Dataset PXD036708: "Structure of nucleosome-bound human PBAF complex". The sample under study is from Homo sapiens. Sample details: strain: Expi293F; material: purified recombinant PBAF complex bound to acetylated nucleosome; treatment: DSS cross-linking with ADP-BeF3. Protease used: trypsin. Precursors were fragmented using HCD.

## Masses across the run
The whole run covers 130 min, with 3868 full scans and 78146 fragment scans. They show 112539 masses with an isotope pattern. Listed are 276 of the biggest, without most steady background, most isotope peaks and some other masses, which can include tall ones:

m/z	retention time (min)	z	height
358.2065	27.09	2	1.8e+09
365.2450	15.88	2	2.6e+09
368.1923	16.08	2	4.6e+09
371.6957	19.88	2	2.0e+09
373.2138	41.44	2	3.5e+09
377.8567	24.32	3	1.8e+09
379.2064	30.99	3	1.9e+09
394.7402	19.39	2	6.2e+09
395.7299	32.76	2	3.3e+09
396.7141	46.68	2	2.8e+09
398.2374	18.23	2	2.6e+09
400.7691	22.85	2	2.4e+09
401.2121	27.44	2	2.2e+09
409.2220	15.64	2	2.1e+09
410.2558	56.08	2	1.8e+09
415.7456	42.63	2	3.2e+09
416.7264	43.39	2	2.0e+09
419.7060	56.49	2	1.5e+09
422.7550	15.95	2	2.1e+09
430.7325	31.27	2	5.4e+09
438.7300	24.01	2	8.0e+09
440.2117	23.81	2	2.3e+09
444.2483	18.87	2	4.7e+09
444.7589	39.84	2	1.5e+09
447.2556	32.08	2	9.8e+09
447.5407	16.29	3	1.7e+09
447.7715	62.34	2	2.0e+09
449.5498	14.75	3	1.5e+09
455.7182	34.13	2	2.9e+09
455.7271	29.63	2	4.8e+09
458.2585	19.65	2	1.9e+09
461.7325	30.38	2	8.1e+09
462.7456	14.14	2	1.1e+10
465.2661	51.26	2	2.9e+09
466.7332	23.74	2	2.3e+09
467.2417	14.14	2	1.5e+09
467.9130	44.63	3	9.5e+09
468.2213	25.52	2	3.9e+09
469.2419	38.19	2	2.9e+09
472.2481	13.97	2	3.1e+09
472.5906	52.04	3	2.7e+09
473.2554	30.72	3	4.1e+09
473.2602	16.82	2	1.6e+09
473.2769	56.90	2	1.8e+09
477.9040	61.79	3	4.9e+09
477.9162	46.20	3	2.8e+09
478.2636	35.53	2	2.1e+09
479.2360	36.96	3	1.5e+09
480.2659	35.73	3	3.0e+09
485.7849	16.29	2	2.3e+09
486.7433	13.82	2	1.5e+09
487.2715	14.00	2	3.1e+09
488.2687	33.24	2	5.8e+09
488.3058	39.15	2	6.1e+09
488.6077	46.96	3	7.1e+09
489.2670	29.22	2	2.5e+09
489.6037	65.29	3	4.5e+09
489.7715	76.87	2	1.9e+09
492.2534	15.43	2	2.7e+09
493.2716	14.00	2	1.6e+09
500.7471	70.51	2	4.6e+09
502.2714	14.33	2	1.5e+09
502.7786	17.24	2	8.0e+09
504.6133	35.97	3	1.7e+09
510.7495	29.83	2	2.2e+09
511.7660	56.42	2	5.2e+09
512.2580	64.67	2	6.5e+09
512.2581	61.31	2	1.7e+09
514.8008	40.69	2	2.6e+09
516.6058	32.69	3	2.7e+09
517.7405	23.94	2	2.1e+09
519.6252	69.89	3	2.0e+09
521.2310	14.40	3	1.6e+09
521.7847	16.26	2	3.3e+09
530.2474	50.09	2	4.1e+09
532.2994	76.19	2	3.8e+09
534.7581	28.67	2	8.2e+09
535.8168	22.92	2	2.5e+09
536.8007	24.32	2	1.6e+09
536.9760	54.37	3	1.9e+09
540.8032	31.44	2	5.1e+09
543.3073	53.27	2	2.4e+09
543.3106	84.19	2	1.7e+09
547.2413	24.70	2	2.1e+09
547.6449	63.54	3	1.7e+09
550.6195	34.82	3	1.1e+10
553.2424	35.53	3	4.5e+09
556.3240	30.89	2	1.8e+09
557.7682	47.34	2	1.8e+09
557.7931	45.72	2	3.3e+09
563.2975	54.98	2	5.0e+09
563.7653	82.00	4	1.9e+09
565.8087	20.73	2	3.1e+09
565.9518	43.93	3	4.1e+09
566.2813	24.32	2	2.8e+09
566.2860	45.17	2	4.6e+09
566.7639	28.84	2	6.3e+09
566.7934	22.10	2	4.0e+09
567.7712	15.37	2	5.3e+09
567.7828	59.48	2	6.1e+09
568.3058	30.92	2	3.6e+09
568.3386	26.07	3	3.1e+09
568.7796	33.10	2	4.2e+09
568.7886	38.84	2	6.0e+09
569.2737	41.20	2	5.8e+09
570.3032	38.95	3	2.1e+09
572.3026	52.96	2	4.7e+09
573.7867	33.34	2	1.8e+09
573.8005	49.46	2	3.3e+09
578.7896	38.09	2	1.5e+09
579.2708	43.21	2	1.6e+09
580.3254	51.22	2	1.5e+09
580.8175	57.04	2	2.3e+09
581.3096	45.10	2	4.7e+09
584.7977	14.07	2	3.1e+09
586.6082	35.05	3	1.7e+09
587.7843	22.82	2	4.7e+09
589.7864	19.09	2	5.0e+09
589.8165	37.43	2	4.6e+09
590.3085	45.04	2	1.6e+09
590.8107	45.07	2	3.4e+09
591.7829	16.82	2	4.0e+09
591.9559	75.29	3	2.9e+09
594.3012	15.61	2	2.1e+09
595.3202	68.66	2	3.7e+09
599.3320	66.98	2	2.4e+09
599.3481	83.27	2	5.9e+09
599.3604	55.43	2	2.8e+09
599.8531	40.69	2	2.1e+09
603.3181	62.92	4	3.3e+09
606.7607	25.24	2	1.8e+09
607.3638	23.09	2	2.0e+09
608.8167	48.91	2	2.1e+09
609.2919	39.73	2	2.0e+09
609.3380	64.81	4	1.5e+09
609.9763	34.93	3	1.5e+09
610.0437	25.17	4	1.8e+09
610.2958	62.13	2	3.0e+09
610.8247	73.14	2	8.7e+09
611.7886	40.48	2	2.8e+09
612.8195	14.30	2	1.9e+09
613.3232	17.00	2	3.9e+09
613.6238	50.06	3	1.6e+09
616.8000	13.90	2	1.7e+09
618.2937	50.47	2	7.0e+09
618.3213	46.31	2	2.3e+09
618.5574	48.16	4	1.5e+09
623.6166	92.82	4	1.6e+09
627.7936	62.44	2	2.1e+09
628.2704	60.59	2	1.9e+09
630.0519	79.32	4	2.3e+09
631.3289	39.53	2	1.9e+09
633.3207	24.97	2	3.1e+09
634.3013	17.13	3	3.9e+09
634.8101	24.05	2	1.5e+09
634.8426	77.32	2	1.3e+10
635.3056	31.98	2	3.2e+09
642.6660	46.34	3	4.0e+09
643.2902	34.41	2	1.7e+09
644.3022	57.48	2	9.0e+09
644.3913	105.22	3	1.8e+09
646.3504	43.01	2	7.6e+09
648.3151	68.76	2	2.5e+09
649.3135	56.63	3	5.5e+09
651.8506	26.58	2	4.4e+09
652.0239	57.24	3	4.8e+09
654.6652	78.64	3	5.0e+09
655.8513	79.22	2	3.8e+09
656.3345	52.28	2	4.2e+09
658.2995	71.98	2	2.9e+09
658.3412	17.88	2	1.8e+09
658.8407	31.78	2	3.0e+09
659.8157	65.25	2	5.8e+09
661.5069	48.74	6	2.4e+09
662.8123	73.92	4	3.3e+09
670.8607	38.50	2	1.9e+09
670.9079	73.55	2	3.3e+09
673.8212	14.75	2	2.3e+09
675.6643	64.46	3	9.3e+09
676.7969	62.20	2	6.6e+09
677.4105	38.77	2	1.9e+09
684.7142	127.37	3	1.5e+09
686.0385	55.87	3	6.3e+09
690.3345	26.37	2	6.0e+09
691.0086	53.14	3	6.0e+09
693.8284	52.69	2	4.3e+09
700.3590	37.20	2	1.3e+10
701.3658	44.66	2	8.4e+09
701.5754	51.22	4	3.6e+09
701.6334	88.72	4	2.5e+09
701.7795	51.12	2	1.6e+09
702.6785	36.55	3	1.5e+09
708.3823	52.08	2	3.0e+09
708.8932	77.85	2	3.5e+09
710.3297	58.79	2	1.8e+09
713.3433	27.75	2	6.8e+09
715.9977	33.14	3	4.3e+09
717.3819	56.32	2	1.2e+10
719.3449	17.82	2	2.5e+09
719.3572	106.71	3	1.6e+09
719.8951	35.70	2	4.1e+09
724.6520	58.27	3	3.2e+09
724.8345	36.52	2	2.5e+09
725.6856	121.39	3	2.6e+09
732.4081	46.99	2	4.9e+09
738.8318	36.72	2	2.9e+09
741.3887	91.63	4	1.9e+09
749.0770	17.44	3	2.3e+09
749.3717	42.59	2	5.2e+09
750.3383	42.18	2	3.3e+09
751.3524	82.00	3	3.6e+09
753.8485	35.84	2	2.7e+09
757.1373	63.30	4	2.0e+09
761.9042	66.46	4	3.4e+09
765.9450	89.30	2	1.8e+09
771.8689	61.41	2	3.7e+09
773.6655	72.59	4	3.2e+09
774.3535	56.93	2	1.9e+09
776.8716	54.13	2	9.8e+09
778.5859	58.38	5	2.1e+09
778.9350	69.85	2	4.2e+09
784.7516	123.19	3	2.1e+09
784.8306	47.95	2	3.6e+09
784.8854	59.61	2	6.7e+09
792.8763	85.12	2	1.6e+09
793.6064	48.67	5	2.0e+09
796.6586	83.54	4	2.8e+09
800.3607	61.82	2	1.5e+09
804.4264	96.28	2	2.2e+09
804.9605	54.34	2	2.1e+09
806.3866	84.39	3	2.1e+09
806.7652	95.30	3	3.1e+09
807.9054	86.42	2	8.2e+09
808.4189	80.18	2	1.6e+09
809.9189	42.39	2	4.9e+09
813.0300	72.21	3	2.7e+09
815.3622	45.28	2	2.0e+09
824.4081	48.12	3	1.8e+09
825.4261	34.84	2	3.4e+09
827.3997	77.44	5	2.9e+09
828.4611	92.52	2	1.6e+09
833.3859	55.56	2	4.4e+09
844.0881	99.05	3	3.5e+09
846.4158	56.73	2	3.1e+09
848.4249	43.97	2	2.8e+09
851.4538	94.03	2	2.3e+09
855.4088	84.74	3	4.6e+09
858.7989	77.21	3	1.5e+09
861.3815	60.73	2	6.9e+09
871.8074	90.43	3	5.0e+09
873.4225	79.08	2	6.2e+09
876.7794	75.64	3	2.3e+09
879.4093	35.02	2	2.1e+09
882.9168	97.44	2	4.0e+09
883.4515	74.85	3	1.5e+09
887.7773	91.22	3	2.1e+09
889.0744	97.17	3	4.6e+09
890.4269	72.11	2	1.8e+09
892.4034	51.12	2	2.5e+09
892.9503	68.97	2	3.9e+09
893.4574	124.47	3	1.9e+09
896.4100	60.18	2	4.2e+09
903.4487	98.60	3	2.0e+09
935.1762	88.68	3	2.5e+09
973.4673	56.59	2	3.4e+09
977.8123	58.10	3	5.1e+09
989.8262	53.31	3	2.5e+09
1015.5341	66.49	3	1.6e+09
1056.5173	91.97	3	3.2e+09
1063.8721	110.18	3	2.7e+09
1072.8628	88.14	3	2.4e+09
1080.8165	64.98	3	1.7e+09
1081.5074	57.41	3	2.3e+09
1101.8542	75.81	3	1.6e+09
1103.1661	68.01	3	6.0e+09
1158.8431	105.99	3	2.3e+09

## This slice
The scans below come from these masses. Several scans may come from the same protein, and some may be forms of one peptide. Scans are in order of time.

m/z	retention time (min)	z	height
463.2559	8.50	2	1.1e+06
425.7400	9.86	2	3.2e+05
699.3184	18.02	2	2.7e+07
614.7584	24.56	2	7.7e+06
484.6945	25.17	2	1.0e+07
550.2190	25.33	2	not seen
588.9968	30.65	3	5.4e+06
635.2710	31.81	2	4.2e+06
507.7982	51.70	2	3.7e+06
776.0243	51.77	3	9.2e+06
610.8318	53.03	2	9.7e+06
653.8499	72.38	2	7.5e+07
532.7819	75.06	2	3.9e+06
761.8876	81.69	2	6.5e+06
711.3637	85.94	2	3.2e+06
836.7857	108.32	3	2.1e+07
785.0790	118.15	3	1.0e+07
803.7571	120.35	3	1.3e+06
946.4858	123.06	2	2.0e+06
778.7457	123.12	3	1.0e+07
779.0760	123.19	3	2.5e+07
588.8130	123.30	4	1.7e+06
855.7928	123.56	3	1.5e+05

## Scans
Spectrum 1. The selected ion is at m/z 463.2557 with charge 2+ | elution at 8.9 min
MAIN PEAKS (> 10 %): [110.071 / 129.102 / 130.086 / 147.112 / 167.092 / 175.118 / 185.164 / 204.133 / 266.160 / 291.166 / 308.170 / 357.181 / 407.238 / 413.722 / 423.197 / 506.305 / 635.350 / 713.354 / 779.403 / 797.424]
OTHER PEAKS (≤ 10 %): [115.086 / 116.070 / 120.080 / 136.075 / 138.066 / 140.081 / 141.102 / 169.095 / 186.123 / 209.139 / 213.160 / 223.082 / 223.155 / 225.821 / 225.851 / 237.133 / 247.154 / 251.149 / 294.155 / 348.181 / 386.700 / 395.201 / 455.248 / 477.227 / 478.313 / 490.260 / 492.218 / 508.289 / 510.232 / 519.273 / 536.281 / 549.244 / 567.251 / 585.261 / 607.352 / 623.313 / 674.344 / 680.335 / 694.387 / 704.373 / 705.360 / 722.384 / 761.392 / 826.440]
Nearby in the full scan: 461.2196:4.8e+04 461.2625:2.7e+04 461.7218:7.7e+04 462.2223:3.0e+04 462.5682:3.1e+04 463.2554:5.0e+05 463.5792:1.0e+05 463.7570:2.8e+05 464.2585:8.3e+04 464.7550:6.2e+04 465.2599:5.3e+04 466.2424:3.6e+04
Likeliest peptide: VIH[+57.0215]VESGK
Estimated probability: 0.75
Other candidates: anything else [0.25]
From: SWI/SNF-related matrix-associated actin-dependent regulator of chromatin subfamily A member 4 (SMARCA4, P51532), if the peptide is right
Fragment matches:
147.112 y1
204.133 y2
291.166 y3
519.273 y5
713.354 y6
357.181 y6(2+)
826.440 y7
413.722 y7(2+)
213.160 b2
407.238 b3
506.305 b4
635.350 b5
722.384 b6
779.403 b7
129.102 y1-18
130.086 y1-17
186.123 y2-18
348.181 y6-18(2+)
704.373 b6-18
761.392 b7-18
185.164 a2
478.313 a4
607.352 a5
694.387 a6
266.160 int H[+57.0215]V-28
294.155 int H[+57.0215]V
308.170 int IH[+57.0215]
423.197 int H[+57.0215]VE
510.232 int H[+57.0215]VES
536.281 int IH[+57.0215]VE
110.071 imm(H)

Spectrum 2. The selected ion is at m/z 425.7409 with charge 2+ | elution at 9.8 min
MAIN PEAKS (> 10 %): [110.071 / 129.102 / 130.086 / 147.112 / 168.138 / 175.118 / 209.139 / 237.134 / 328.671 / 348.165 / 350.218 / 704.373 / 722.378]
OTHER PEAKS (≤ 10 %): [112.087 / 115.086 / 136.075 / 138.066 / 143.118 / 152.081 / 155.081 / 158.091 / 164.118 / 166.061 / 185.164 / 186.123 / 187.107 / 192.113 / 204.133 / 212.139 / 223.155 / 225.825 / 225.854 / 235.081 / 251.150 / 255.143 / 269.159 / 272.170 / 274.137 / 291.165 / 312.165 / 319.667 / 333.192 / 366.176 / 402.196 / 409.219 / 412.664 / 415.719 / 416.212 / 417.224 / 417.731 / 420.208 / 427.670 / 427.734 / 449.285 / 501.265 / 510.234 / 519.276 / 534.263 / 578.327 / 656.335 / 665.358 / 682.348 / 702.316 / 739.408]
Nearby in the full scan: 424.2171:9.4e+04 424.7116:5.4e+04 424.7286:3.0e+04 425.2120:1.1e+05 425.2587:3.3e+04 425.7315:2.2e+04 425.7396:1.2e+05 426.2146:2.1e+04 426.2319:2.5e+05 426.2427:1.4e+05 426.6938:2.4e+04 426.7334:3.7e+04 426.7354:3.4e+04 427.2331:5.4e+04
Likeliest peptide: unknown

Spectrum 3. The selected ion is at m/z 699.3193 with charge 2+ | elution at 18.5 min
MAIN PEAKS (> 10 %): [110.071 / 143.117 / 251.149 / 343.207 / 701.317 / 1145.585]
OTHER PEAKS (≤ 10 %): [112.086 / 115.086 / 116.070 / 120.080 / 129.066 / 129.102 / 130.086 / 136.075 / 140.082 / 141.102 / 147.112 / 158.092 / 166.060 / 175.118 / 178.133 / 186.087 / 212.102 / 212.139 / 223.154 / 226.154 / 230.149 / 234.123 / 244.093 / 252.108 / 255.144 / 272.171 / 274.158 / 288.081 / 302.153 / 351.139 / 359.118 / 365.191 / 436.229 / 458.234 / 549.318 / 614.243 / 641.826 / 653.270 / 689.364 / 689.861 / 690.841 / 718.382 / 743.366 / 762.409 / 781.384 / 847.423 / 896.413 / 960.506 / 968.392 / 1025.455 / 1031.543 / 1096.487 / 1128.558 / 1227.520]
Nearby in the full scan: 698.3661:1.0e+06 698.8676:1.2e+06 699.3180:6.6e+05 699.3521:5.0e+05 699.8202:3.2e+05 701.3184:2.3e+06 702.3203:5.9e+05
Likeliest peptide: [+57.0215]-LMAEDEEGYRK
Estimated probability: 0.35
Other candidates: anything else [0.65]
From: SWI/SNF-related matrix-associated actin-dependent regulator of chromatin subfamily A member 4 (SMARCA4, P51532) (or a close relative), if the peptide is right
Fragment matches:
147.112 y1
781.384 y6
896.413 y7
1025.455 y8
1096.487 y9
1227.520 y10
302.153 b2
129.102 y1-18
130.086 y1-17
143.117 a1
274.158 a2
112.086 imm(R-17)
136.075 imm(Y)

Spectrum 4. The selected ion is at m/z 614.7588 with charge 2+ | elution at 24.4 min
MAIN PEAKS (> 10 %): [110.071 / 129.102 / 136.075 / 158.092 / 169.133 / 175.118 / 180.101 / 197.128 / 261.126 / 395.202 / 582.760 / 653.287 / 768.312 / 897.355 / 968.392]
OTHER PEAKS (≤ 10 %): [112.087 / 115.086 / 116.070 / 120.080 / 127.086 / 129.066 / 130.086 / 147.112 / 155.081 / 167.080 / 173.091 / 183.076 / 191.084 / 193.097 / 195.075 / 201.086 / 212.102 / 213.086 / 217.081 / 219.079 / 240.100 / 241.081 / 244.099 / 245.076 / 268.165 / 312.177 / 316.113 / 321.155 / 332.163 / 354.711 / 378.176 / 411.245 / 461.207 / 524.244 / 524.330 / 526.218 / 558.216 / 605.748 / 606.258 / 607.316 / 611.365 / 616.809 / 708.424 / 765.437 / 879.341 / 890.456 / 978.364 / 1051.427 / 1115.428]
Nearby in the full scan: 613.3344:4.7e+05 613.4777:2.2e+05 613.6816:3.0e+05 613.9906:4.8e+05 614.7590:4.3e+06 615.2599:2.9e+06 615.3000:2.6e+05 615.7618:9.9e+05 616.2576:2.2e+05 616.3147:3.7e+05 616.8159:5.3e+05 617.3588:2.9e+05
Likeliest peptide: LM[+15.9949]AEDEEGYR
Estimated probability: 0.99
From: SWI/SNF-related matrix-associated actin-dependent regulator of chromatin subfamily A member 4 (SMARCA4, P51532) (or a close relative)
Fragment matches:
175.118 y1
395.202 y3
524.244 y4
653.287 y5
768.312 y6
897.355 y7
968.392 y8
1115.428 y9
558.216 y9(2+)
261.126 b2
332.163 b3
461.207 b4
158.092 y1-17
321.155 y2-17
378.176 y3-17
879.341 y7-18
1051.427 y9-64
526.218 y9-64(2+)
197.128 b2-64
268.165 b3-64
582.760 parent-64(2+)
605.748 parent-18(2+)
173.091 int AE-28
183.076 int AE-18
191.084 int M[+15.9949]A-28
201.086 int AE
217.081 int ED-28
219.079 int M[+15.9949]A
245.076 int ED
316.113 int AED
112.087 imm(R-17)
136.075 imm(Y)

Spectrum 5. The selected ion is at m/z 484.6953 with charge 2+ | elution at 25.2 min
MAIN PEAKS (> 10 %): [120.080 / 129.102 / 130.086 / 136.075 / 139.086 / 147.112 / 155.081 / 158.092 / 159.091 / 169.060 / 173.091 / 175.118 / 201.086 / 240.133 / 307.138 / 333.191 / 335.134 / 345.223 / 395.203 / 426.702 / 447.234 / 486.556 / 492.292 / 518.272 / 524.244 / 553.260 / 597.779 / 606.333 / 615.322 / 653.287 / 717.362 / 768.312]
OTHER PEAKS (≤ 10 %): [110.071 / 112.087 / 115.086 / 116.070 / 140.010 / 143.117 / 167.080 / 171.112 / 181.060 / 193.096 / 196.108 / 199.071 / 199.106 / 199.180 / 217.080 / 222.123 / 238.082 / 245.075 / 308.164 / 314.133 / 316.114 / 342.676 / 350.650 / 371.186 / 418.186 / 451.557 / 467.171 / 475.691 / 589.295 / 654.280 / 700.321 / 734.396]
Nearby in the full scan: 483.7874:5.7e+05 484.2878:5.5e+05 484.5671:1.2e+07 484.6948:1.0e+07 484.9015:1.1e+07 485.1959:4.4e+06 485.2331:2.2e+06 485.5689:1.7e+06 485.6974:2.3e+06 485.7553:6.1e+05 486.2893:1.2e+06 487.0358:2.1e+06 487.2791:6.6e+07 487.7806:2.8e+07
Compared with scan 4, the neutral mass is about 260.13 Da lighter. Recurring here: that scan's y1, y3, y4, y5 and y6. Moved by the same mass: scan 4's b4 to 201.086 (b2 here).
Likeliest peptide: AEDEEGYR
Estimated probability: 0.90
From: SWI/SNF-related matrix-associated actin-dependent regulator of chromatin subfamily A member 4 (SMARCA4, P51532) (or a close relative)
Fragment matches:
175.118 y1
395.203 y3
524.244 y4
653.287 y5
768.312 y6
201.086 b2
316.114 b3
158.092 y1-17
173.091 a2
475.691 parent-18(2+)
112.087 imm(R-17)
136.075 imm(Y)

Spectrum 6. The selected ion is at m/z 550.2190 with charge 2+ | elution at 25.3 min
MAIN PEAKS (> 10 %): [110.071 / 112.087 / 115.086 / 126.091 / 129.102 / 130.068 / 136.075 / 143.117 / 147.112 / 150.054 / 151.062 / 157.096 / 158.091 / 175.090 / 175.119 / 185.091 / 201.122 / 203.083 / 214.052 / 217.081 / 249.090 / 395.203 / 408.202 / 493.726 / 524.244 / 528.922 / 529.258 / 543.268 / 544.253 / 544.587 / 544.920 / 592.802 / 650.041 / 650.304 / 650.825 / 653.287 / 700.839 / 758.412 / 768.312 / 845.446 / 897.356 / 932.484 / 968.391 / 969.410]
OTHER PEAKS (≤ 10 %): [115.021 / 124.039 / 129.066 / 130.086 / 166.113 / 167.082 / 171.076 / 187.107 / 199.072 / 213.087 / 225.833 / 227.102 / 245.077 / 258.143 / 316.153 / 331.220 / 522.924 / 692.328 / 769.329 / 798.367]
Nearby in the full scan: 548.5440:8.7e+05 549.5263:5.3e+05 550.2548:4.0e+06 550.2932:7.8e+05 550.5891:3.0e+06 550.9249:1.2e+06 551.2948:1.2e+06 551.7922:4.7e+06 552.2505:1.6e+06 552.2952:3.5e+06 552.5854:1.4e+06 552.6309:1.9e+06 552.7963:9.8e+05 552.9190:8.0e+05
Against scan 5, this peptide measures about 131.05 Da heavier. The peaks in common include that scan's y1, y3, y4, y5 and y6.
Likeliest peptide: MAEDEEGYR
Estimated probability: 0.99
From: SWI/SNF-related matrix-associated actin-dependent regulator of chromatin subfamily A member 4 (SMARCA4, P51532) (or a close relative)
Fragment matches:
175.119 y1
395.203 y3
524.244 y4
653.287 y5
768.312 y6
897.356 y7
968.391 y8
203.083 b2
158.091 y1-17
175.090 a2
112.087 imm(R-17)
136.075 imm(Y)

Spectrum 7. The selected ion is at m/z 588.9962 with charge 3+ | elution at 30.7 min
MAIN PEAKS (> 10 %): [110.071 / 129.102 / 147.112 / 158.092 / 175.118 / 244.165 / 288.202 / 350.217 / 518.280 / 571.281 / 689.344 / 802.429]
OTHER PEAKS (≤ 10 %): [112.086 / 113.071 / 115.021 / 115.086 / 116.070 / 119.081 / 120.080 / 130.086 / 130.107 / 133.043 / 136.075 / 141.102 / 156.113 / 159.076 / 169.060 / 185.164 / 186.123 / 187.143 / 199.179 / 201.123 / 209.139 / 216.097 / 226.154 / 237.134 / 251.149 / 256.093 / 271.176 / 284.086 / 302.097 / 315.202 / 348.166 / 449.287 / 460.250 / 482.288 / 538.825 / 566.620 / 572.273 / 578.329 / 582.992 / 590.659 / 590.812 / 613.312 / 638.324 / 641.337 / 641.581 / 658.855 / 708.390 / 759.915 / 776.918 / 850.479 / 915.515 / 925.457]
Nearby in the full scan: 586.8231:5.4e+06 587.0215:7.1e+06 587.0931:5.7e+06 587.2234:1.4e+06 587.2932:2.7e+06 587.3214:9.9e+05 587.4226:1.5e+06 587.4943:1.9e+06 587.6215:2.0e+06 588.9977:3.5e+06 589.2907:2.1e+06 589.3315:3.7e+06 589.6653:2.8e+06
Likeliest peptide: VIHVESGKILTGTDAPK
Estimated probability: 0.99
From: SWI/SNF-related matrix-associated actin-dependent regulator of chromatin subfamily A member 4 (SMARCA4, P51532)
Fragment matches:
147.112 y1
244.165 y2
315.202 y3
689.344 y7
802.429 y8
915.515 y9
658.855 y13(2+)
708.390 y14(2+)
776.918 y15(2+)
518.280 y15(3+)
350.217 b3
449.287 b4
578.329 b5
850.479 b8
482.288 b9(2+)
538.825 b10(2+)
129.102 y1-18
130.086 y1-17
226.154 y2-18
185.164 a2
582.992 parent-18(3+)
110.071 imm(H)
130.107 y1-18 iso1

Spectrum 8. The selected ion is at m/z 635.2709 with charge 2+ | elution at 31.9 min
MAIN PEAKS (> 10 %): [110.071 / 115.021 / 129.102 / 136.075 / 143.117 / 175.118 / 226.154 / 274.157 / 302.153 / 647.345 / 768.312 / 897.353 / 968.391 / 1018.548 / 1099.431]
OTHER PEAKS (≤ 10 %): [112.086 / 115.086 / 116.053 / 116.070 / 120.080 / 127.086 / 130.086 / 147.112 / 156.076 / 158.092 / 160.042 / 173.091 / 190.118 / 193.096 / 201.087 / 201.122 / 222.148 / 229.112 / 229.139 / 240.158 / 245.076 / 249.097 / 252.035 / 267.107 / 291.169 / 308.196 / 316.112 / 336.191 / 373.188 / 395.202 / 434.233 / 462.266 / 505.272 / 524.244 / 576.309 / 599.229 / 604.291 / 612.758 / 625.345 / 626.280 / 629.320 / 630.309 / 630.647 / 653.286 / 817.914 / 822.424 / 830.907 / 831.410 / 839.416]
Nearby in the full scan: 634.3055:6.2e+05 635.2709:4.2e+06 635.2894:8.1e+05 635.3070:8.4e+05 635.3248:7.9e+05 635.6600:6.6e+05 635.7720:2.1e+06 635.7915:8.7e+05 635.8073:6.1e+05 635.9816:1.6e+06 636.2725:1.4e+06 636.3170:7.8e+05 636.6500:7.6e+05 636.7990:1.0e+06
Against scan 4, this peptide measures about 41.02 Da heavier. Shared peaks include that scan's y1, y3, y4, y5, y6, y7 and y8. Shifted by that mass: that scan's b2 to 302.153, b3 to 373.188.
Likeliest peptide: [+57.0215]-LMAEDEEGYR
Estimated probability: 0.85
Other candidates: anything else [0.15]
From: SWI/SNF-related matrix-associated actin-dependent regulator of chromatin subfamily A member 4 (SMARCA4, P51532) (or a close relative)
Fragment matches:
175.118 y1
395.202 y3
524.244 y4
653.286 y5
768.312 y6
897.353 y7
968.391 y8
1099.431 y9
302.153 b2
373.188 b3
158.092 y1-17
143.117 a1
274.157 a2
173.091 int AE-28
201.087 int AE
245.076 int ED
316.112 int AED
112.086 imm(R-17)
136.075 imm(Y)

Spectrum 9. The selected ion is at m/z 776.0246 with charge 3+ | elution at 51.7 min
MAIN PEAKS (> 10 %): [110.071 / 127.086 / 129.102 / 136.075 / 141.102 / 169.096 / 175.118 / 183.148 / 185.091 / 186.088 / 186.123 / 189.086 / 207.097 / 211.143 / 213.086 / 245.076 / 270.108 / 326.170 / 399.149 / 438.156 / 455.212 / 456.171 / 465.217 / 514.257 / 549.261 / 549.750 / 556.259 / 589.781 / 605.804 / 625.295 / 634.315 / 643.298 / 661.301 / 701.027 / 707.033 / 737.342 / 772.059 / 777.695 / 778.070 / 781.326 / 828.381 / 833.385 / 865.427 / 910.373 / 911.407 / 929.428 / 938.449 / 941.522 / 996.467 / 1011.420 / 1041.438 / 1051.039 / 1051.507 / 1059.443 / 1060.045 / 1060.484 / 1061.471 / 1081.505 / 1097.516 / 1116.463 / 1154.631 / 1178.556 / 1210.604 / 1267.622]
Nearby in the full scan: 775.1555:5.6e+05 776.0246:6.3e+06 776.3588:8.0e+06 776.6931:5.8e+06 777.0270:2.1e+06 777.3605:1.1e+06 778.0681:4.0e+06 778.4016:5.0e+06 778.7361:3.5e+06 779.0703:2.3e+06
Likeliest peptide: KAENAEGQTPAIGPDGEPLDETS
Estimated probability: 0.90
From: SWI/SNF-related matrix-associated actin-dependent regulator of chromatin subfamily A member 4 (SMARCA4, P51532)
Fragment matches:
207.097 y2
661.301 y6
1059.443 y10
1116.463 y11
514.257 b5
643.298 b6
828.381 b8
929.428 b9
465.217 b9(2+)
1097.516 b11
549.261 b11(2+)
1210.604 b12
605.804 b12(2+)
1267.622 b13
634.315 b13(2+)
833.385 b17(2+)
938.449 b19(2+)
1060.484 b21(2+)
189.086 y2-18
1041.438 y10-18
625.295 b6-18
141.102 int PA-28
169.096 int PA
183.148 int PL-28
185.091 int PD-28
186.088 int NA
211.143 int PL
213.086 int PD
245.076 int DE
270.108 int GPD
326.170 int PLD
399.149 int PDGE
455.212 int EPLD
556.259 int PLDET

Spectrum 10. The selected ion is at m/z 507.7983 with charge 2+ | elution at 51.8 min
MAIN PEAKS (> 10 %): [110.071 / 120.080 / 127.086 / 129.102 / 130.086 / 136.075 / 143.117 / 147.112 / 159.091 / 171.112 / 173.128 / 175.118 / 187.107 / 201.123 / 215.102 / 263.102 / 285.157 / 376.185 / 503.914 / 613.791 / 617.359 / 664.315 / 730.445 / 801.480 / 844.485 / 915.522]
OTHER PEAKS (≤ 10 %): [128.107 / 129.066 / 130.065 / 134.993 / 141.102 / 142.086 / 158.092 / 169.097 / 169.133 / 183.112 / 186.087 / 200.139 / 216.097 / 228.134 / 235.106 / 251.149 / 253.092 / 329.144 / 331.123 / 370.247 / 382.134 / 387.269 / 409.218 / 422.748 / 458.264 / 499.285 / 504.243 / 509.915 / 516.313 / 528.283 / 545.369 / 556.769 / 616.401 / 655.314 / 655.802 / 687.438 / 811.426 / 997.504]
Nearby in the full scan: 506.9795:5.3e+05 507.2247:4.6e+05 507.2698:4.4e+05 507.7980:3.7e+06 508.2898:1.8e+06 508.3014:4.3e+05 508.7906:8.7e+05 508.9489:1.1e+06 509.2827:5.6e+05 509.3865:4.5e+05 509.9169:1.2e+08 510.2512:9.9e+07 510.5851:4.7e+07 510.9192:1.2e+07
Likeliest peptide: VANLTELVR
Estimated probability: 0.99
From: SWI/SNF-related matrix-associated actin-dependent regulator of chromatin subfamily A member 4 (SMARCA4, P51532)
Fragment matches:
175.118 y1
387.269 y3
516.313 y4
617.359 y5
730.445 y6
844.485 y7
422.748 y7(2+)
915.522 y8
458.264 y8(2+)
171.112 b2
285.157 b3
499.285 b5
158.092 y1-17
370.247 y3-17
143.117 a2

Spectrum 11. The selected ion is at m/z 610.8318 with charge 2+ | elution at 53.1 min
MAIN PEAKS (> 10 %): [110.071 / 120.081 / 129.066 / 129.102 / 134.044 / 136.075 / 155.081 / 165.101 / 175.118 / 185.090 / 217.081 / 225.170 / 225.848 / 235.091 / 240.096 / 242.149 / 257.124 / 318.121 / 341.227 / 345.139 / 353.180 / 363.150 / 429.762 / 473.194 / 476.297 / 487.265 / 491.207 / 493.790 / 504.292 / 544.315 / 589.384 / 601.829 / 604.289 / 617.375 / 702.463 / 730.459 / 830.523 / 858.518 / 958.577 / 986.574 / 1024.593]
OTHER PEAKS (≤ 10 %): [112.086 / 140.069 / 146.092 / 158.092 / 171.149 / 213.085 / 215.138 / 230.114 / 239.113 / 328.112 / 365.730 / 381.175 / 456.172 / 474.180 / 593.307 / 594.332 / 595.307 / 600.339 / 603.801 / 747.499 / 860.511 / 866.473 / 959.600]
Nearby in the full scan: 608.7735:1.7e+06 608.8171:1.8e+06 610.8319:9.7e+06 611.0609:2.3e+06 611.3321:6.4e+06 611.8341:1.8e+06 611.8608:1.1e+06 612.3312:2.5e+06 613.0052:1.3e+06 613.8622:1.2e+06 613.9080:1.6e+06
Likeliest peptide: RLAYLLQQTD
Estimated probability: 0.99
From: SWI/SNF-related matrix-associated actin-dependent regulator of chromatin subfamily A member 4 (SMARCA4, P51532) (or a close relative)
Fragment matches:
134.044 y1
235.091 y2
363.150 y3
491.207 y4
604.289 y5
341.227 b3
504.292 b4
617.375 b5
730.459 b6
365.730 b6(2+)
858.518 b7
429.762 b7(2+)
986.574 b8
493.790 b8(2+)
544.315 b9(2+)
217.081 y2-18
345.139 y3-18
473.194 y4-18
474.180 y4-17
487.265 b4-17
476.297 a4
589.384 a5
702.463 a6
830.523 a7
958.577 a8
601.829 parent-18(2+)
230.114 int QT
242.149 int LQ
257.124 int QQ
112.086 imm(R-17)
136.075 imm(Y)

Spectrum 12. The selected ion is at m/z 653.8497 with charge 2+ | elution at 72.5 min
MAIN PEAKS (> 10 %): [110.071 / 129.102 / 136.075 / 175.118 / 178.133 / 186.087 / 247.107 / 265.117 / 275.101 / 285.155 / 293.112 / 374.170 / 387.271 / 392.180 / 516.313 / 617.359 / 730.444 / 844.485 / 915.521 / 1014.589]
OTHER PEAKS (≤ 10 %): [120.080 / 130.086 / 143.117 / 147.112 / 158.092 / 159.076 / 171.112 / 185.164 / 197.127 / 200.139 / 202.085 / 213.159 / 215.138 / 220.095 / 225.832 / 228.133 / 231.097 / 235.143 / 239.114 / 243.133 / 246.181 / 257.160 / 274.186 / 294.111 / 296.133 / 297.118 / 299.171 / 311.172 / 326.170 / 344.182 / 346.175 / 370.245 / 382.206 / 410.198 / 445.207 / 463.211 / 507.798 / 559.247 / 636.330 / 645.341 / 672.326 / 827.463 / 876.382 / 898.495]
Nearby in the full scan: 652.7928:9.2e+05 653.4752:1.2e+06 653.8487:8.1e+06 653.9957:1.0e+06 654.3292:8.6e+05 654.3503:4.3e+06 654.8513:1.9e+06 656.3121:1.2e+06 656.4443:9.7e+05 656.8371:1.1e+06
Compared with scan 10, this peptide measures about 292.10 Da heavier. Recurring here: that scan's y1, y3, y4, y5, y6, y7 and y8.
Likeliest peptide: EYVANLTELVR
Estimated probability: 0.99
From: SWI/SNF-related matrix-associated actin-dependent regulator of chromatin subfamily A member 4 (SMARCA4, P51532)
Fragment matches:
175.118 y1
274.186 y2
387.271 y3
516.313 y4
617.359 y5
730.444 y6
844.485 y7
915.521 y8
1014.589 y9
507.798 y9(2+)
293.112 b2
392.180 b3
158.092 y1-17
257.160 y2-17
370.245 y3-17
827.463 y7-17
898.495 y8-17
275.101 b2-18
374.170 b3-18
445.207 b4-18
559.247 b5-18
265.117 a2
645.341 parent-17(2+)
143.117 int VA-28
171.112 int VA
185.164 int LV-28
186.087 int AN
197.127 int LT-18
200.139 int NL-28
213.159 int LV
215.138 int LT
228.133 int NL
231.097 int TE
243.133 int EL
285.155 int VAN
299.171 int ANL
326.170 int LTE-18
344.182 int LTE
136.075 imm(Y)

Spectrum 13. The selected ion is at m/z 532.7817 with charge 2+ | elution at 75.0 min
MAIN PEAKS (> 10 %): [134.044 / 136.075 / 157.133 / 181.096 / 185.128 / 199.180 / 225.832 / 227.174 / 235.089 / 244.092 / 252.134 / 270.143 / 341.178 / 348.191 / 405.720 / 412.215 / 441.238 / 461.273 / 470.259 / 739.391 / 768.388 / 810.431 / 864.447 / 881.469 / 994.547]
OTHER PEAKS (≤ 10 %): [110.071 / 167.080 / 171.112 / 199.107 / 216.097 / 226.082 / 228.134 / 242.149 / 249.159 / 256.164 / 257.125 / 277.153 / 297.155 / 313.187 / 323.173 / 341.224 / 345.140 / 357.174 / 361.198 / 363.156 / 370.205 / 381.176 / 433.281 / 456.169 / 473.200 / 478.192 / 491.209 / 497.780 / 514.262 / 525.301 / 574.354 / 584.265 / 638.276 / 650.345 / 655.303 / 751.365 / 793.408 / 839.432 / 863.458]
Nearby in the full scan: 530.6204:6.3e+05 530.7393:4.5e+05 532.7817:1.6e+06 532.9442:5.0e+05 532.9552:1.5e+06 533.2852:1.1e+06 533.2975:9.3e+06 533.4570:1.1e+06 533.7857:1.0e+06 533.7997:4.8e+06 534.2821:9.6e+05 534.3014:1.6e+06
Relative to scan 11, the neutral mass is about 156.10 Da lighter. The peaks in common include that scan's y1, y2, y3 and y4. Moved by the same mass: scan 11's b3 to 185.128 (b2 here), b4 to 348.191 (b3 here), b5 to 461.273 (b4 here), b6 to 574.354 (b5 here).
Likeliest peptide: LAYLLQQTD
Estimated probability: 0.99
From: SWI/SNF-related matrix-associated actin-dependent regulator of chromatin subfamily A member 4 (SMARCA4, P51532) (or a close relative)
Fragment matches:
134.044 y1
235.089 y2
363.156 y3
491.209 y4
185.128 b2
348.191 b3
461.273 b4
574.354 b5
345.140 y3-18
473.200 y4-18
157.133 a2
433.281 a4
370.205 int LQQ
136.075 imm(Y)

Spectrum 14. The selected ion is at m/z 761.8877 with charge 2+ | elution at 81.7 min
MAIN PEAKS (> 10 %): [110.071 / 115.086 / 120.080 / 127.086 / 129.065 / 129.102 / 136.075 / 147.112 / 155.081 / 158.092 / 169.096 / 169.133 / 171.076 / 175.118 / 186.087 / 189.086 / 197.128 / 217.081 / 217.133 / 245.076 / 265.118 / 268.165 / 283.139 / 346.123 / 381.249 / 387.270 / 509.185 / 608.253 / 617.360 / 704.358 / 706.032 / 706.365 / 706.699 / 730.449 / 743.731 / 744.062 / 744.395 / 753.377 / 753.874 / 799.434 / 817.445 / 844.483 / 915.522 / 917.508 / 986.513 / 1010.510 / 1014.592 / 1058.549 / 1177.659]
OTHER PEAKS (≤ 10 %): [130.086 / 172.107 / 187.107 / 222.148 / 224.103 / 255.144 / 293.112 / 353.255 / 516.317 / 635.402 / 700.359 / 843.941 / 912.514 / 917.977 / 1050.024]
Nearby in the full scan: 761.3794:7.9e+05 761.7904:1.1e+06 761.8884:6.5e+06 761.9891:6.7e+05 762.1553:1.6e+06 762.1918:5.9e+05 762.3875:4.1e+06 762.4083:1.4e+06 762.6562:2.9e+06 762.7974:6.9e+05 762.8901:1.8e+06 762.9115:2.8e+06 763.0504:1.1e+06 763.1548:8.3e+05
Compared with scan 12, the neutral mass is about 216.08 Da heavier. Recurring here: scan 12's y1, y3, y4, y5, y6, y7, y8 and y9. Moved by the same mass: that scan's b2 to 509.185 (b4 here), b3 to 608.253 (b5 here).
Likeliest peptide: TDEYVANLTELVR
Estimated probability: 0.99
From: SWI/SNF-related matrix-associated actin-dependent regulator of chromatin subfamily A member 4 (SMARCA4, P51532)
Fragment matches:
175.118 y1
387.270 y3
516.317 y4
617.360 y5
730.449 y6
844.483 y7
915.522 y8
1014.592 y9
1177.659 y10
217.081 b2
346.123 b3
509.185 b4
608.253 b5
158.092 y1-17
189.086 a2
753.377 parent-17(2+)
136.075 imm(Y)
753.874 parent-17(2+) iso1

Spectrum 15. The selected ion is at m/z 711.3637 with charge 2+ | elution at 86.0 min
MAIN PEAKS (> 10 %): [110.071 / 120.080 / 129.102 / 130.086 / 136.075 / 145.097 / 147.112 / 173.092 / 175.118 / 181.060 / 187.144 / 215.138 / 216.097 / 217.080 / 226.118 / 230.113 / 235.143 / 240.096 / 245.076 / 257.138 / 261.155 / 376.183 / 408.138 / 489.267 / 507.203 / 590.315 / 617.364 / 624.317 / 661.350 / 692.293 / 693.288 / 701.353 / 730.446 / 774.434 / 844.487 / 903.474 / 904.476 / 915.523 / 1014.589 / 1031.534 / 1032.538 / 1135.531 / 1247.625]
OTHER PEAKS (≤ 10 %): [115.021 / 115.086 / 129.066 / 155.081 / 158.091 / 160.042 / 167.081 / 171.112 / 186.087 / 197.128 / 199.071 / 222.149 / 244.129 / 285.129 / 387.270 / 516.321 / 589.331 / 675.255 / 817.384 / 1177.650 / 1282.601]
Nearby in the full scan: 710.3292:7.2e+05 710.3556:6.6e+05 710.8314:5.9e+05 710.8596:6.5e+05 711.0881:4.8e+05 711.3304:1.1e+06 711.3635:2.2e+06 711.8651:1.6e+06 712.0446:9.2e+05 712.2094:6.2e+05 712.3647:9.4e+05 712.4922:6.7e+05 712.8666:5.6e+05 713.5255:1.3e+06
Relative to scan 14, the neutral mass is about 101.05 Da lighter. Shared peaks include scan 14's y1, y3, y5, y6, y7, y8, y9 and y10. Shifted by that mass: scan 14's b3 to 245.076 (b2 here), b4 to 408.138 (b3 here), b5 to 507.203 (b4 here).
Likeliest peptide: DEYVANLTELVR
Estimated probability: 0.99
From: SWI/SNF-related matrix-associated actin-dependent regulator of chromatin subfamily A member 4 (SMARCA4, P51532)
Fragment matches:
175.118 y1
387.270 y3
617.364 y5
730.446 y6
844.487 y7
915.523 y8
1014.589 y9
1177.650 y10
589.331 y10(2+)
245.076 b2
408.138 b3
507.203 b4
692.293 b6
1247.625 b11
158.091 y1-17
675.255 b6-17
217.080 a2
171.112 int VA
186.087 int AN
187.144 int LT-28
197.128 int LT-18
215.138 int LT
136.075 imm(Y)

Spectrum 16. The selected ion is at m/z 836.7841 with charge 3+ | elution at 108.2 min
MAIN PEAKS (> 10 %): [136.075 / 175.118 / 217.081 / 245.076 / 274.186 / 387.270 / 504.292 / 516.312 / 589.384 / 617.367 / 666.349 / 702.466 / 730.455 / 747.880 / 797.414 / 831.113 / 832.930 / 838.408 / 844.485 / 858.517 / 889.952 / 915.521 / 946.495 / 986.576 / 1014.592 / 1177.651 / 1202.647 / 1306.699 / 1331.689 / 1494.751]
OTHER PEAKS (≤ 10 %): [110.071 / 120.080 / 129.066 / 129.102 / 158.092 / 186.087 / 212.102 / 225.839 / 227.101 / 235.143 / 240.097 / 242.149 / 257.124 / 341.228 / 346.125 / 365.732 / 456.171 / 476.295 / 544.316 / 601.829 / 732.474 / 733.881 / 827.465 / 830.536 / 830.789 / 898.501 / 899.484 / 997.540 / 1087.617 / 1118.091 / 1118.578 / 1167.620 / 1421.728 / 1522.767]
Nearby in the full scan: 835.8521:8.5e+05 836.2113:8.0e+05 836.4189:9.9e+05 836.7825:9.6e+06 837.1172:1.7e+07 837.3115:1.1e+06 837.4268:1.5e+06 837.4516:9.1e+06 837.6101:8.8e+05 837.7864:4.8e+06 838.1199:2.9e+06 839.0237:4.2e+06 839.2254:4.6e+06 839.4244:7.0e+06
Relative to scan 14, this peptide measures about 985.57 Da heavier. Shared peaks include that scan's y1, y3, y4, y7, y8, y9 and y10. Shifted by that mass: that scan's b2 to 1202.647 (b10 here), b3 to 1331.689 (b11 here), b4 to 1494.751 (b12 here).
Likeliest peptide: RLAYLLQQTDEYVANLTELVR
Estimated probability: 0.99
From: SWI/SNF-related matrix-associated actin-dependent regulator of chromatin subfamily A member 4 (SMARCA4, P51532)
Fragment matches:
175.118 y1
274.186 y2
387.270 y3
516.312 y4
844.485 y7
915.521 y8
1014.592 y9
1177.651 y10
1306.699 y11
1421.728 y12
1522.767 y13
341.228 b3
504.292 b4
730.455 b6
365.732 b6(2+)
858.517 b7
986.576 b8
1087.617 b9
544.316 b9(2+)
1202.647 b10
601.829 b10(2+)
1331.689 b11
666.349 b11(2+)
1494.751 b12
747.880 b12(2+)
797.414 b13(2+)
832.930 b14(2+)
889.952 b15(2+)
946.495 b16(2+)
1118.091 b19(2+)
1167.620 b20(2+)
158.092 y1-17
827.465 y7-17
898.501 y8-17
476.295 a4
702.466 a6
831.113 parent-17(3+)
186.087 int AN
217.081 int TD
242.149 int LQ
245.076 int DE
257.124 int QQ
346.125 int TDE
136.075 imm(Y)

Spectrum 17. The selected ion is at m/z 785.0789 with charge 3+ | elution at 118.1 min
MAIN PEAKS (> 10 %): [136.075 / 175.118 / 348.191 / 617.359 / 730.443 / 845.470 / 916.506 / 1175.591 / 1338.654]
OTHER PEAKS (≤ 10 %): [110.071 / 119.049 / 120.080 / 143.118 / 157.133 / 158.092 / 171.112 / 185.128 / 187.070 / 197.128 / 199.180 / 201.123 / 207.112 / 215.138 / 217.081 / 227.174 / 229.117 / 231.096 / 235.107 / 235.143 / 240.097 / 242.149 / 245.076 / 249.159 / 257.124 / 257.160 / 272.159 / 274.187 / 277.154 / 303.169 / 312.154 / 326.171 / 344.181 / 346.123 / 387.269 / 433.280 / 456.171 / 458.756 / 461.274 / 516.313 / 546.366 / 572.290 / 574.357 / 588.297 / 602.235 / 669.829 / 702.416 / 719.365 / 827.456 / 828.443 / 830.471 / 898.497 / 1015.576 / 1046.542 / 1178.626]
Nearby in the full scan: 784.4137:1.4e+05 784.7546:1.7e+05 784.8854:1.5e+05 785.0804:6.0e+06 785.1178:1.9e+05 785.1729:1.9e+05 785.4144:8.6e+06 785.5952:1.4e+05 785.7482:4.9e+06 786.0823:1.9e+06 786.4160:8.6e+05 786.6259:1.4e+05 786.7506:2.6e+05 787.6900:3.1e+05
Compared with scan 16, the neutral mass is about 155.12 Da lighter. Shared peaks include scan 16's y1, y2, y3 and y4.
Likeliest peptide: LAYLLQQTDEYVAN[+0.9840]LTELVR
Estimated probability: 0.99
From: SWI/SNF-related matrix-associated actin-dependent regulator of chromatin subfamily A member 4 (SMARCA4, P51532)
Fragment matches:
175.118 y1
274.187 y2
387.269 y3
516.313 y4
617.359 y5
730.443 y6
845.470 y7
916.506 y8
458.756 y8(2+)
1015.576 y9
185.128 b2
348.191 b3
461.274 b4
574.357 b5
702.416 b6
830.471 b7
1046.542 b9
1175.591 b10
1338.654 b11
158.092 y1-17
257.160 y2-17
827.456 y7-18
828.443 y7-17
898.497 y8-18
157.133 a2
433.280 a4
546.366 a5
143.118 int VA-28
171.112 int VA
187.070 int AN[+0.9840]
197.128 int LT-18
199.180 int LL-28
201.123 int N[+0.9840]L-28
207.112 int AY-28
215.138 int LT
217.081 int TD
227.174 int LL
229.117 int N[+0.9840]L
231.096 int TE
235.107 int AY
242.149 int LQ
245.076 int DE
249.159 int YL-28
257.124 int QQ
277.154 int YL
326.171 int LTE-18
344.181 int LTE
346.123 int TDE
136.075 imm(Y)

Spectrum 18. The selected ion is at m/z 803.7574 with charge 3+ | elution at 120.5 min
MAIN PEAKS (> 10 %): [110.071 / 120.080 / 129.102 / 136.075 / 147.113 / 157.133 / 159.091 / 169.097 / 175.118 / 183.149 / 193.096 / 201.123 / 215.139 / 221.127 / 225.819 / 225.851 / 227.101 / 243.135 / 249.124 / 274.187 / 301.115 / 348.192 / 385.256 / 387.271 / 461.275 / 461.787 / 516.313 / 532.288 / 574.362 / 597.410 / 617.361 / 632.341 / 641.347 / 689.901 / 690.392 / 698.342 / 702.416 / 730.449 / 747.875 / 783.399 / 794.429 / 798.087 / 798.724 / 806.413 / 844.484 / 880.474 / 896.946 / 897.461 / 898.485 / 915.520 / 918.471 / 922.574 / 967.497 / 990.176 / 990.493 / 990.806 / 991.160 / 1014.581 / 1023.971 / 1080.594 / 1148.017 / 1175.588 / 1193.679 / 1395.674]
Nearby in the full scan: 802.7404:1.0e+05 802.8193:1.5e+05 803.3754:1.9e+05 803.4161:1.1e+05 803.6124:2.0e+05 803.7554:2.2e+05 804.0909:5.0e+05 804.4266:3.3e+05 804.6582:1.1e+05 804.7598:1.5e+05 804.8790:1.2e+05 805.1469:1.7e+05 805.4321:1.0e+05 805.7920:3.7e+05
Likeliest peptide: LAYLLQQTDE[+57.0215]YVANLTELVR
Estimated probability: 0.40
Other candidates: LAYLLQQTD[+57.0215]EYVANLTELVR [0.30]; anything else [0.30]
From: SWI/SNF-related matrix-associated actin-dependent regulator of chromatin subfamily A member 4 (SMARCA4, P51532), if the peptide is right
Fragment matches (first sequence):
175.118 y1
274.187 y2
387.271 y3
516.313 y4
617.361 y5
730.449 y6
844.484 y7
915.520 y8
1014.581 y9
348.192 b3
461.275 b4
574.362 b5
702.416 b6
1395.674 b11
157.133 a2
798.087 parent-17(3+)
136.075 imm(Y)

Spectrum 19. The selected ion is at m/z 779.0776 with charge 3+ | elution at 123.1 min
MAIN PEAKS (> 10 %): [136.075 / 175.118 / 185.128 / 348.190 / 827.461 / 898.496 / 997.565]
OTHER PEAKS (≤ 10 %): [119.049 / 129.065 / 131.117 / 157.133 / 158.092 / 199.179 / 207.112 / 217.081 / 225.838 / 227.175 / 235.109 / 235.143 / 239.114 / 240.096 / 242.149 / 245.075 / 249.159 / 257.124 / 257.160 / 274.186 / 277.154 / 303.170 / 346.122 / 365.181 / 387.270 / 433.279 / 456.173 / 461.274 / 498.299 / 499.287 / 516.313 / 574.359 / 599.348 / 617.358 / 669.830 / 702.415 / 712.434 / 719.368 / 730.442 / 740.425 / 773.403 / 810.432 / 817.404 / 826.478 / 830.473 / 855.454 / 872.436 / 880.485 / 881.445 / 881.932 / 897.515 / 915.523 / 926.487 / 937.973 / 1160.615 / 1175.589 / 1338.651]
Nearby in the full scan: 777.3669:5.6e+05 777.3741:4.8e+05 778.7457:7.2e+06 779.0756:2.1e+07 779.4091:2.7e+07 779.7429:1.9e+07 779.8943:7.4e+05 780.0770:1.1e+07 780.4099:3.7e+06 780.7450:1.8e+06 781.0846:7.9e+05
Likeliest peptide: LAYLLQQTDEYVAN[-17.0265]LTELVR
Estimated probability: 0.40
Other candidates: anything else [0.60]
From: SWI/SNF-related matrix-associated actin-dependent regulator of chromatin subfamily A member 4 (SMARCA4, P51532), if the peptide is right
Fragment matches:
175.118 y1
274.186 y2
387.270 y3
516.313 y4
617.358 y5
730.442 y6
827.461 y7
898.496 y8
997.565 y9
499.287 y9(2+)
1160.615 y10
817.404 y14(2+)
937.973 y16(2+)
185.128 b2
348.190 b3
461.274 b4
574.359 b5
702.415 b6
830.473 b7
1175.589 b10
1338.651 b11
158.092 y1-17
257.160 y2-17
498.299 y4-18
599.348 y5-18
712.434 y6-18
810.432 y7-17
880.485 y8-18
157.133 a2
433.279 a4
773.403 parent-17(3+)
199.179 int LL-28
207.112 int AY-28
217.081 int TD
227.175 int LL
235.109 int AY
242.149 int LQ
245.075 int DE
249.159 int YL-28
257.124 int QQ
277.154 int YL
346.122 int TDE
136.075 imm(Y)

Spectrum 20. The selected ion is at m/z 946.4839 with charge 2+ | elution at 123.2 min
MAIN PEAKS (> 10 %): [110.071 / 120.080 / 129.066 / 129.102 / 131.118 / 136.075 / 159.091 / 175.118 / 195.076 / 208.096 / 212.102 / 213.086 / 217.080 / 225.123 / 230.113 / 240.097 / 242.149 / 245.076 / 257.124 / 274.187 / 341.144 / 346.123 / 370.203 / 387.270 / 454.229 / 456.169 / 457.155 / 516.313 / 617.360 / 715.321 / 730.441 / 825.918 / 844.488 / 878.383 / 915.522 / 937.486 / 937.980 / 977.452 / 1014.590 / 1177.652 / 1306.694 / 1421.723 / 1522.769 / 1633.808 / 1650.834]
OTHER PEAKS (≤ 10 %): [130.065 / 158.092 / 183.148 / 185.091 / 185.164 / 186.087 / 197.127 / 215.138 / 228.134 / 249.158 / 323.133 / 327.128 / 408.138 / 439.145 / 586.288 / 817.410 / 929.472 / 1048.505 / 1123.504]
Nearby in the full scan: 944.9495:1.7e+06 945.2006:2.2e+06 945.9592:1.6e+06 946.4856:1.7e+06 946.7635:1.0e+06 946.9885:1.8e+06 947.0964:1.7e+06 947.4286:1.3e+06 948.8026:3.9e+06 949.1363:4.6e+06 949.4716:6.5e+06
Compared with scan 14, the neutral mass is about 369.19 Da heavier. The peaks in common include that scan's y3, y4, y5, y6, y7, y8, y9 and y10. Moved by the same mass: that scan's b3 to 715.321 (b6 here), b4 to 878.383 (b7 here), b5 to 977.452 (b8 here).
Likeliest peptide: LQQTDEYVANLTELVR
Estimated probability: 0.99
From: SWI/SNF-related matrix-associated actin-dependent regulator of chromatin subfamily A member 4 (SMARCA4, P51532)
Fragment matches:
175.118 y1
274.187 y2
387.270 y3
516.313 y4
617.360 y5
730.441 y6
844.488 y7
915.522 y8
1014.590 y9
1177.652 y10
1306.694 y11
1421.723 y12
1522.769 y13
1650.834 y14
825.918 y14(2+)
242.149 b2
370.203 b3
715.321 b6
878.383 b7
977.452 b8
158.092 y1-17
1633.808 y14-17
817.410 y14-17(2+)
225.123 b2-17
454.229 b4-17
937.486 parent-18(2+)
937.980 parent-17(2+)
186.087 int AN
197.127 int LT-18
212.102 int QT-18
215.138 int LT
217.080 int TD
228.134 int NL
230.113 int QT
245.076 int DE
257.124 int QQ
346.123 int TDE
408.138 int DEY
136.075 imm(Y)

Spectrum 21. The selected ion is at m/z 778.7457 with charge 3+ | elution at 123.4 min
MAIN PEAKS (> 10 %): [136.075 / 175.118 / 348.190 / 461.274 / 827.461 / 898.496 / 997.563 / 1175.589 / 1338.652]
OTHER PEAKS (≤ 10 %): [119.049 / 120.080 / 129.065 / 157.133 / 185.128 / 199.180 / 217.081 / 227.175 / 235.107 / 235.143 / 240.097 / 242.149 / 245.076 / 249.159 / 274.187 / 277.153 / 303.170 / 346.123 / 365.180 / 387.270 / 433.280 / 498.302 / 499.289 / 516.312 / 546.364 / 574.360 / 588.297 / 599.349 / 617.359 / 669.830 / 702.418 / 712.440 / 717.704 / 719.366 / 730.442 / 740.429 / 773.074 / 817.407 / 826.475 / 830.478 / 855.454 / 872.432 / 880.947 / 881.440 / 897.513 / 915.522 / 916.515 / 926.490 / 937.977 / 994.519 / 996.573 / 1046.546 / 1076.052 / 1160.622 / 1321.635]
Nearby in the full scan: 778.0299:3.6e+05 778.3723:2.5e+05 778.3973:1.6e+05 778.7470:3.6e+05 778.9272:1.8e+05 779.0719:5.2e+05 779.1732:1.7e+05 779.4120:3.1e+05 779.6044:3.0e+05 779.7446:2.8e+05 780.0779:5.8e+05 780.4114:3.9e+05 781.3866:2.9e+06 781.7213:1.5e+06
Likeliest peptide: unknown

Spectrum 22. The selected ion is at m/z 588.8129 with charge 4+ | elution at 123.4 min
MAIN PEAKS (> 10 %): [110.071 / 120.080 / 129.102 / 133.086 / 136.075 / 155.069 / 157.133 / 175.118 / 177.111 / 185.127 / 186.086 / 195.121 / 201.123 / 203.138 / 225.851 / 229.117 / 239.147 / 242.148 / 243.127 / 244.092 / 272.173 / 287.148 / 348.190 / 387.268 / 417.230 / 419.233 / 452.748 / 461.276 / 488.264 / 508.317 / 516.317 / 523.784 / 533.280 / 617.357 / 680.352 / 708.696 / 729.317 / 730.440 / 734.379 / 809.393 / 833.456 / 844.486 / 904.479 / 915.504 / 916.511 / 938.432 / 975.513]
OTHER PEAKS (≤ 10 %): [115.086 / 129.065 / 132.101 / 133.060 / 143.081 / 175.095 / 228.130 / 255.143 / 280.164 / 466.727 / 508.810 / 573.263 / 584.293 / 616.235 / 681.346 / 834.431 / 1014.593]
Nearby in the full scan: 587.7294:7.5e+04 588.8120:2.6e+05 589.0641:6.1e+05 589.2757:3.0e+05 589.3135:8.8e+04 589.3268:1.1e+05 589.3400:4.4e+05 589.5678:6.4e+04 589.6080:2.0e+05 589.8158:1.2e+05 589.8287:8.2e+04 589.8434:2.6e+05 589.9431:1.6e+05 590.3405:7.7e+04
Compared with scan 17, the neutral mass is about 0.99 Da lighter. The peaks in common include scan 17's b2, b3, b4, y1, y3, y4, y5 and y6. Shifted by that mass: that scan's y7 to 844.486, y9 to 1014.593.
Likeliest peptide: LAYLLQQTDEYVANLTELVR
Estimated probability: 0.99
From: SWI/SNF-related matrix-associated actin-dependent regulator of chromatin subfamily A member 4 (SMARCA4, P51532)
Fragment matches:
175.118 y1
387.268 y3
516.317 y4
617.357 y5
730.440 y6
844.486 y7
1014.593 y9
185.127 b2
348.190 b3
461.276 b4
157.133 a2
136.075 imm(Y)

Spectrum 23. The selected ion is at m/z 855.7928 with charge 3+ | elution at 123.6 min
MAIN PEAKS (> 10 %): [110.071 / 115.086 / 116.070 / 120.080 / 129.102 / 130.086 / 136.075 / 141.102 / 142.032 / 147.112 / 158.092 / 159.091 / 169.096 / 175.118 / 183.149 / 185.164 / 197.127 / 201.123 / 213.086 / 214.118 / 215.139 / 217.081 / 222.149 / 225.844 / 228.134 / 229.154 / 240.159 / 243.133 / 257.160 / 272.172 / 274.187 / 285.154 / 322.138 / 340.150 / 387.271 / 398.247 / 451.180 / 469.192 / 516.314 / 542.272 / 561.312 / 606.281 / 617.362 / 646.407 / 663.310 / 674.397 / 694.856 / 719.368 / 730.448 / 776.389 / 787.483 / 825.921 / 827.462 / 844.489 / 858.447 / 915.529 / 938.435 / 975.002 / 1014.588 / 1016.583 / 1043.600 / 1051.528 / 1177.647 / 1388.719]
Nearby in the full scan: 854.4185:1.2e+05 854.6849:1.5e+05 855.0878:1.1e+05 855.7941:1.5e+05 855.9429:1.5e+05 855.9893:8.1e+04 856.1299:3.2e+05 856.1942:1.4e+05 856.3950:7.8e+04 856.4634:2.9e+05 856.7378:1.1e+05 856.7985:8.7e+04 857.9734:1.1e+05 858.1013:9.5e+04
Compared with scan 16, this peptide measures about 57.03 Da heavier. The peaks in common include that scan's y1, y2, y3, y4, y7, y9 and y10. Shifted by that mass: that scan's b3 to 398.247, b4 to 561.312, b6 to 787.483, b7 to 915.529, b8 to 1043.600.
Likeliest peptide: [+57.0215]-RLAYLLQQTDEYVANLTELVR
Estimated probability: 0.70
Other candidates: anything else [0.30]
From: SWI/SNF-related matrix-associated actin-dependent regulator of chromatin subfamily A member 4 (SMARCA4, P51532), if the peptide is right
Fragment matches:
175.118 y1
274.187 y2
387.271 y3
516.314 y4
617.362 y5
730.448 y6
844.489 y7
1014.588 y9
1177.647 y10
398.247 b3
561.312 b4
674.397 b5
787.483 b6
915.529 b7
1043.600 b8
1388.719 b11
694.856 b11(2+)
776.389 b12(2+)
825.921 b13(2+)
975.002 b16(2+)
158.092 y1-17
257.160 y2-17
827.462 y7-17
646.407 a5
197.127 int LT-18
215.139 int LT
217.081 int TD
228.134 int NL
243.133 int EL
285.154 int VAN
136.075 imm(Y)

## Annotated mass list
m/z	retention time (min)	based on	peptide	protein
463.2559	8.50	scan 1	VIH[+57.0215]VESGK (uncertain)	SMARCA4, if the peptide is right
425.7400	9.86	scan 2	unlabelled	-
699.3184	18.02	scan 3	[+57.0215]-LMAEDEEGYRK (only a guess)	SMARCA4 (or a close relative), if the peptide is right
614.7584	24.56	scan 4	LM[+15.9949]AEDEEGYR	SMARCA4 (or a close relative)
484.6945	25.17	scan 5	AEDEEGYR	SMARCA4 (or a close relative)
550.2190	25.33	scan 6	MAEDEEGYR	SMARCA4 (or a close relative)
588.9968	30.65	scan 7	VIHVESGKILTGTDAPK	SMARCA4
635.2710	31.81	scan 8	[+57.0215]-LMAEDEEGYR	SMARCA4 (or a close relative)
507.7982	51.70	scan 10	VANLTELVR	SMARCA4
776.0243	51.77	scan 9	KAENAEGQTPAIGPDGEPLDETS	SMARCA4
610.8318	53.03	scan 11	RLAYLLQQTD	SMARCA4 (or a close relative)
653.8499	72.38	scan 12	EYVANLTELVR	SMARCA4
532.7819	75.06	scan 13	LAYLLQQTD	SMARCA4 (or a close relative)
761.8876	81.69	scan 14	TDEYVANLTELVR	SMARCA4
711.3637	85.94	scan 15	DEYVANLTELVR	SMARCA4
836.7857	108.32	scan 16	RLAYLLQQTDEYVANLTELVR	SMARCA4
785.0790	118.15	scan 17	LAYLLQQTDEYVAN[+0.9840]LTELVR	SMARCA4
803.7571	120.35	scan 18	LAYLLQQTDE[+57.0215]YVANLTELVR (only a guess)	SMARCA4, if the peptide is right
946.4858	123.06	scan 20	LQQTDEYVANLTELVR	SMARCA4
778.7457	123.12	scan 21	unlabelled	-
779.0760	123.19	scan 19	LAYLLQQTDEYVAN[-17.0265]LTELVR (only a guess)	SMARCA4, if the peptide is right
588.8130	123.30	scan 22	LAYLLQQTDEYVANLTELVR	SMARCA4
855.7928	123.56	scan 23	[+57.0215]-RLAYLLQQTDEYVANLTELVR (uncertain)	SMARCA4, if the peptide is right

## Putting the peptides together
- Scans 4, 5, 6, 7, 8, 9, 10, 11, 12, 13, 14, 15, 16, 17, 20 and 22: 14 peptides of SWI/SNF-related matrix-associated actin-dependent regulator of chromatin subfamily A member 4 (SMARCA4, P51532). These scans cover residues 530-539, 549-569, 588-610 and 619-635 of its 1647 residues. 5 of the peptides could also come from a close relative. Scans 1, 3, 18, 19 and 23 may belong here too.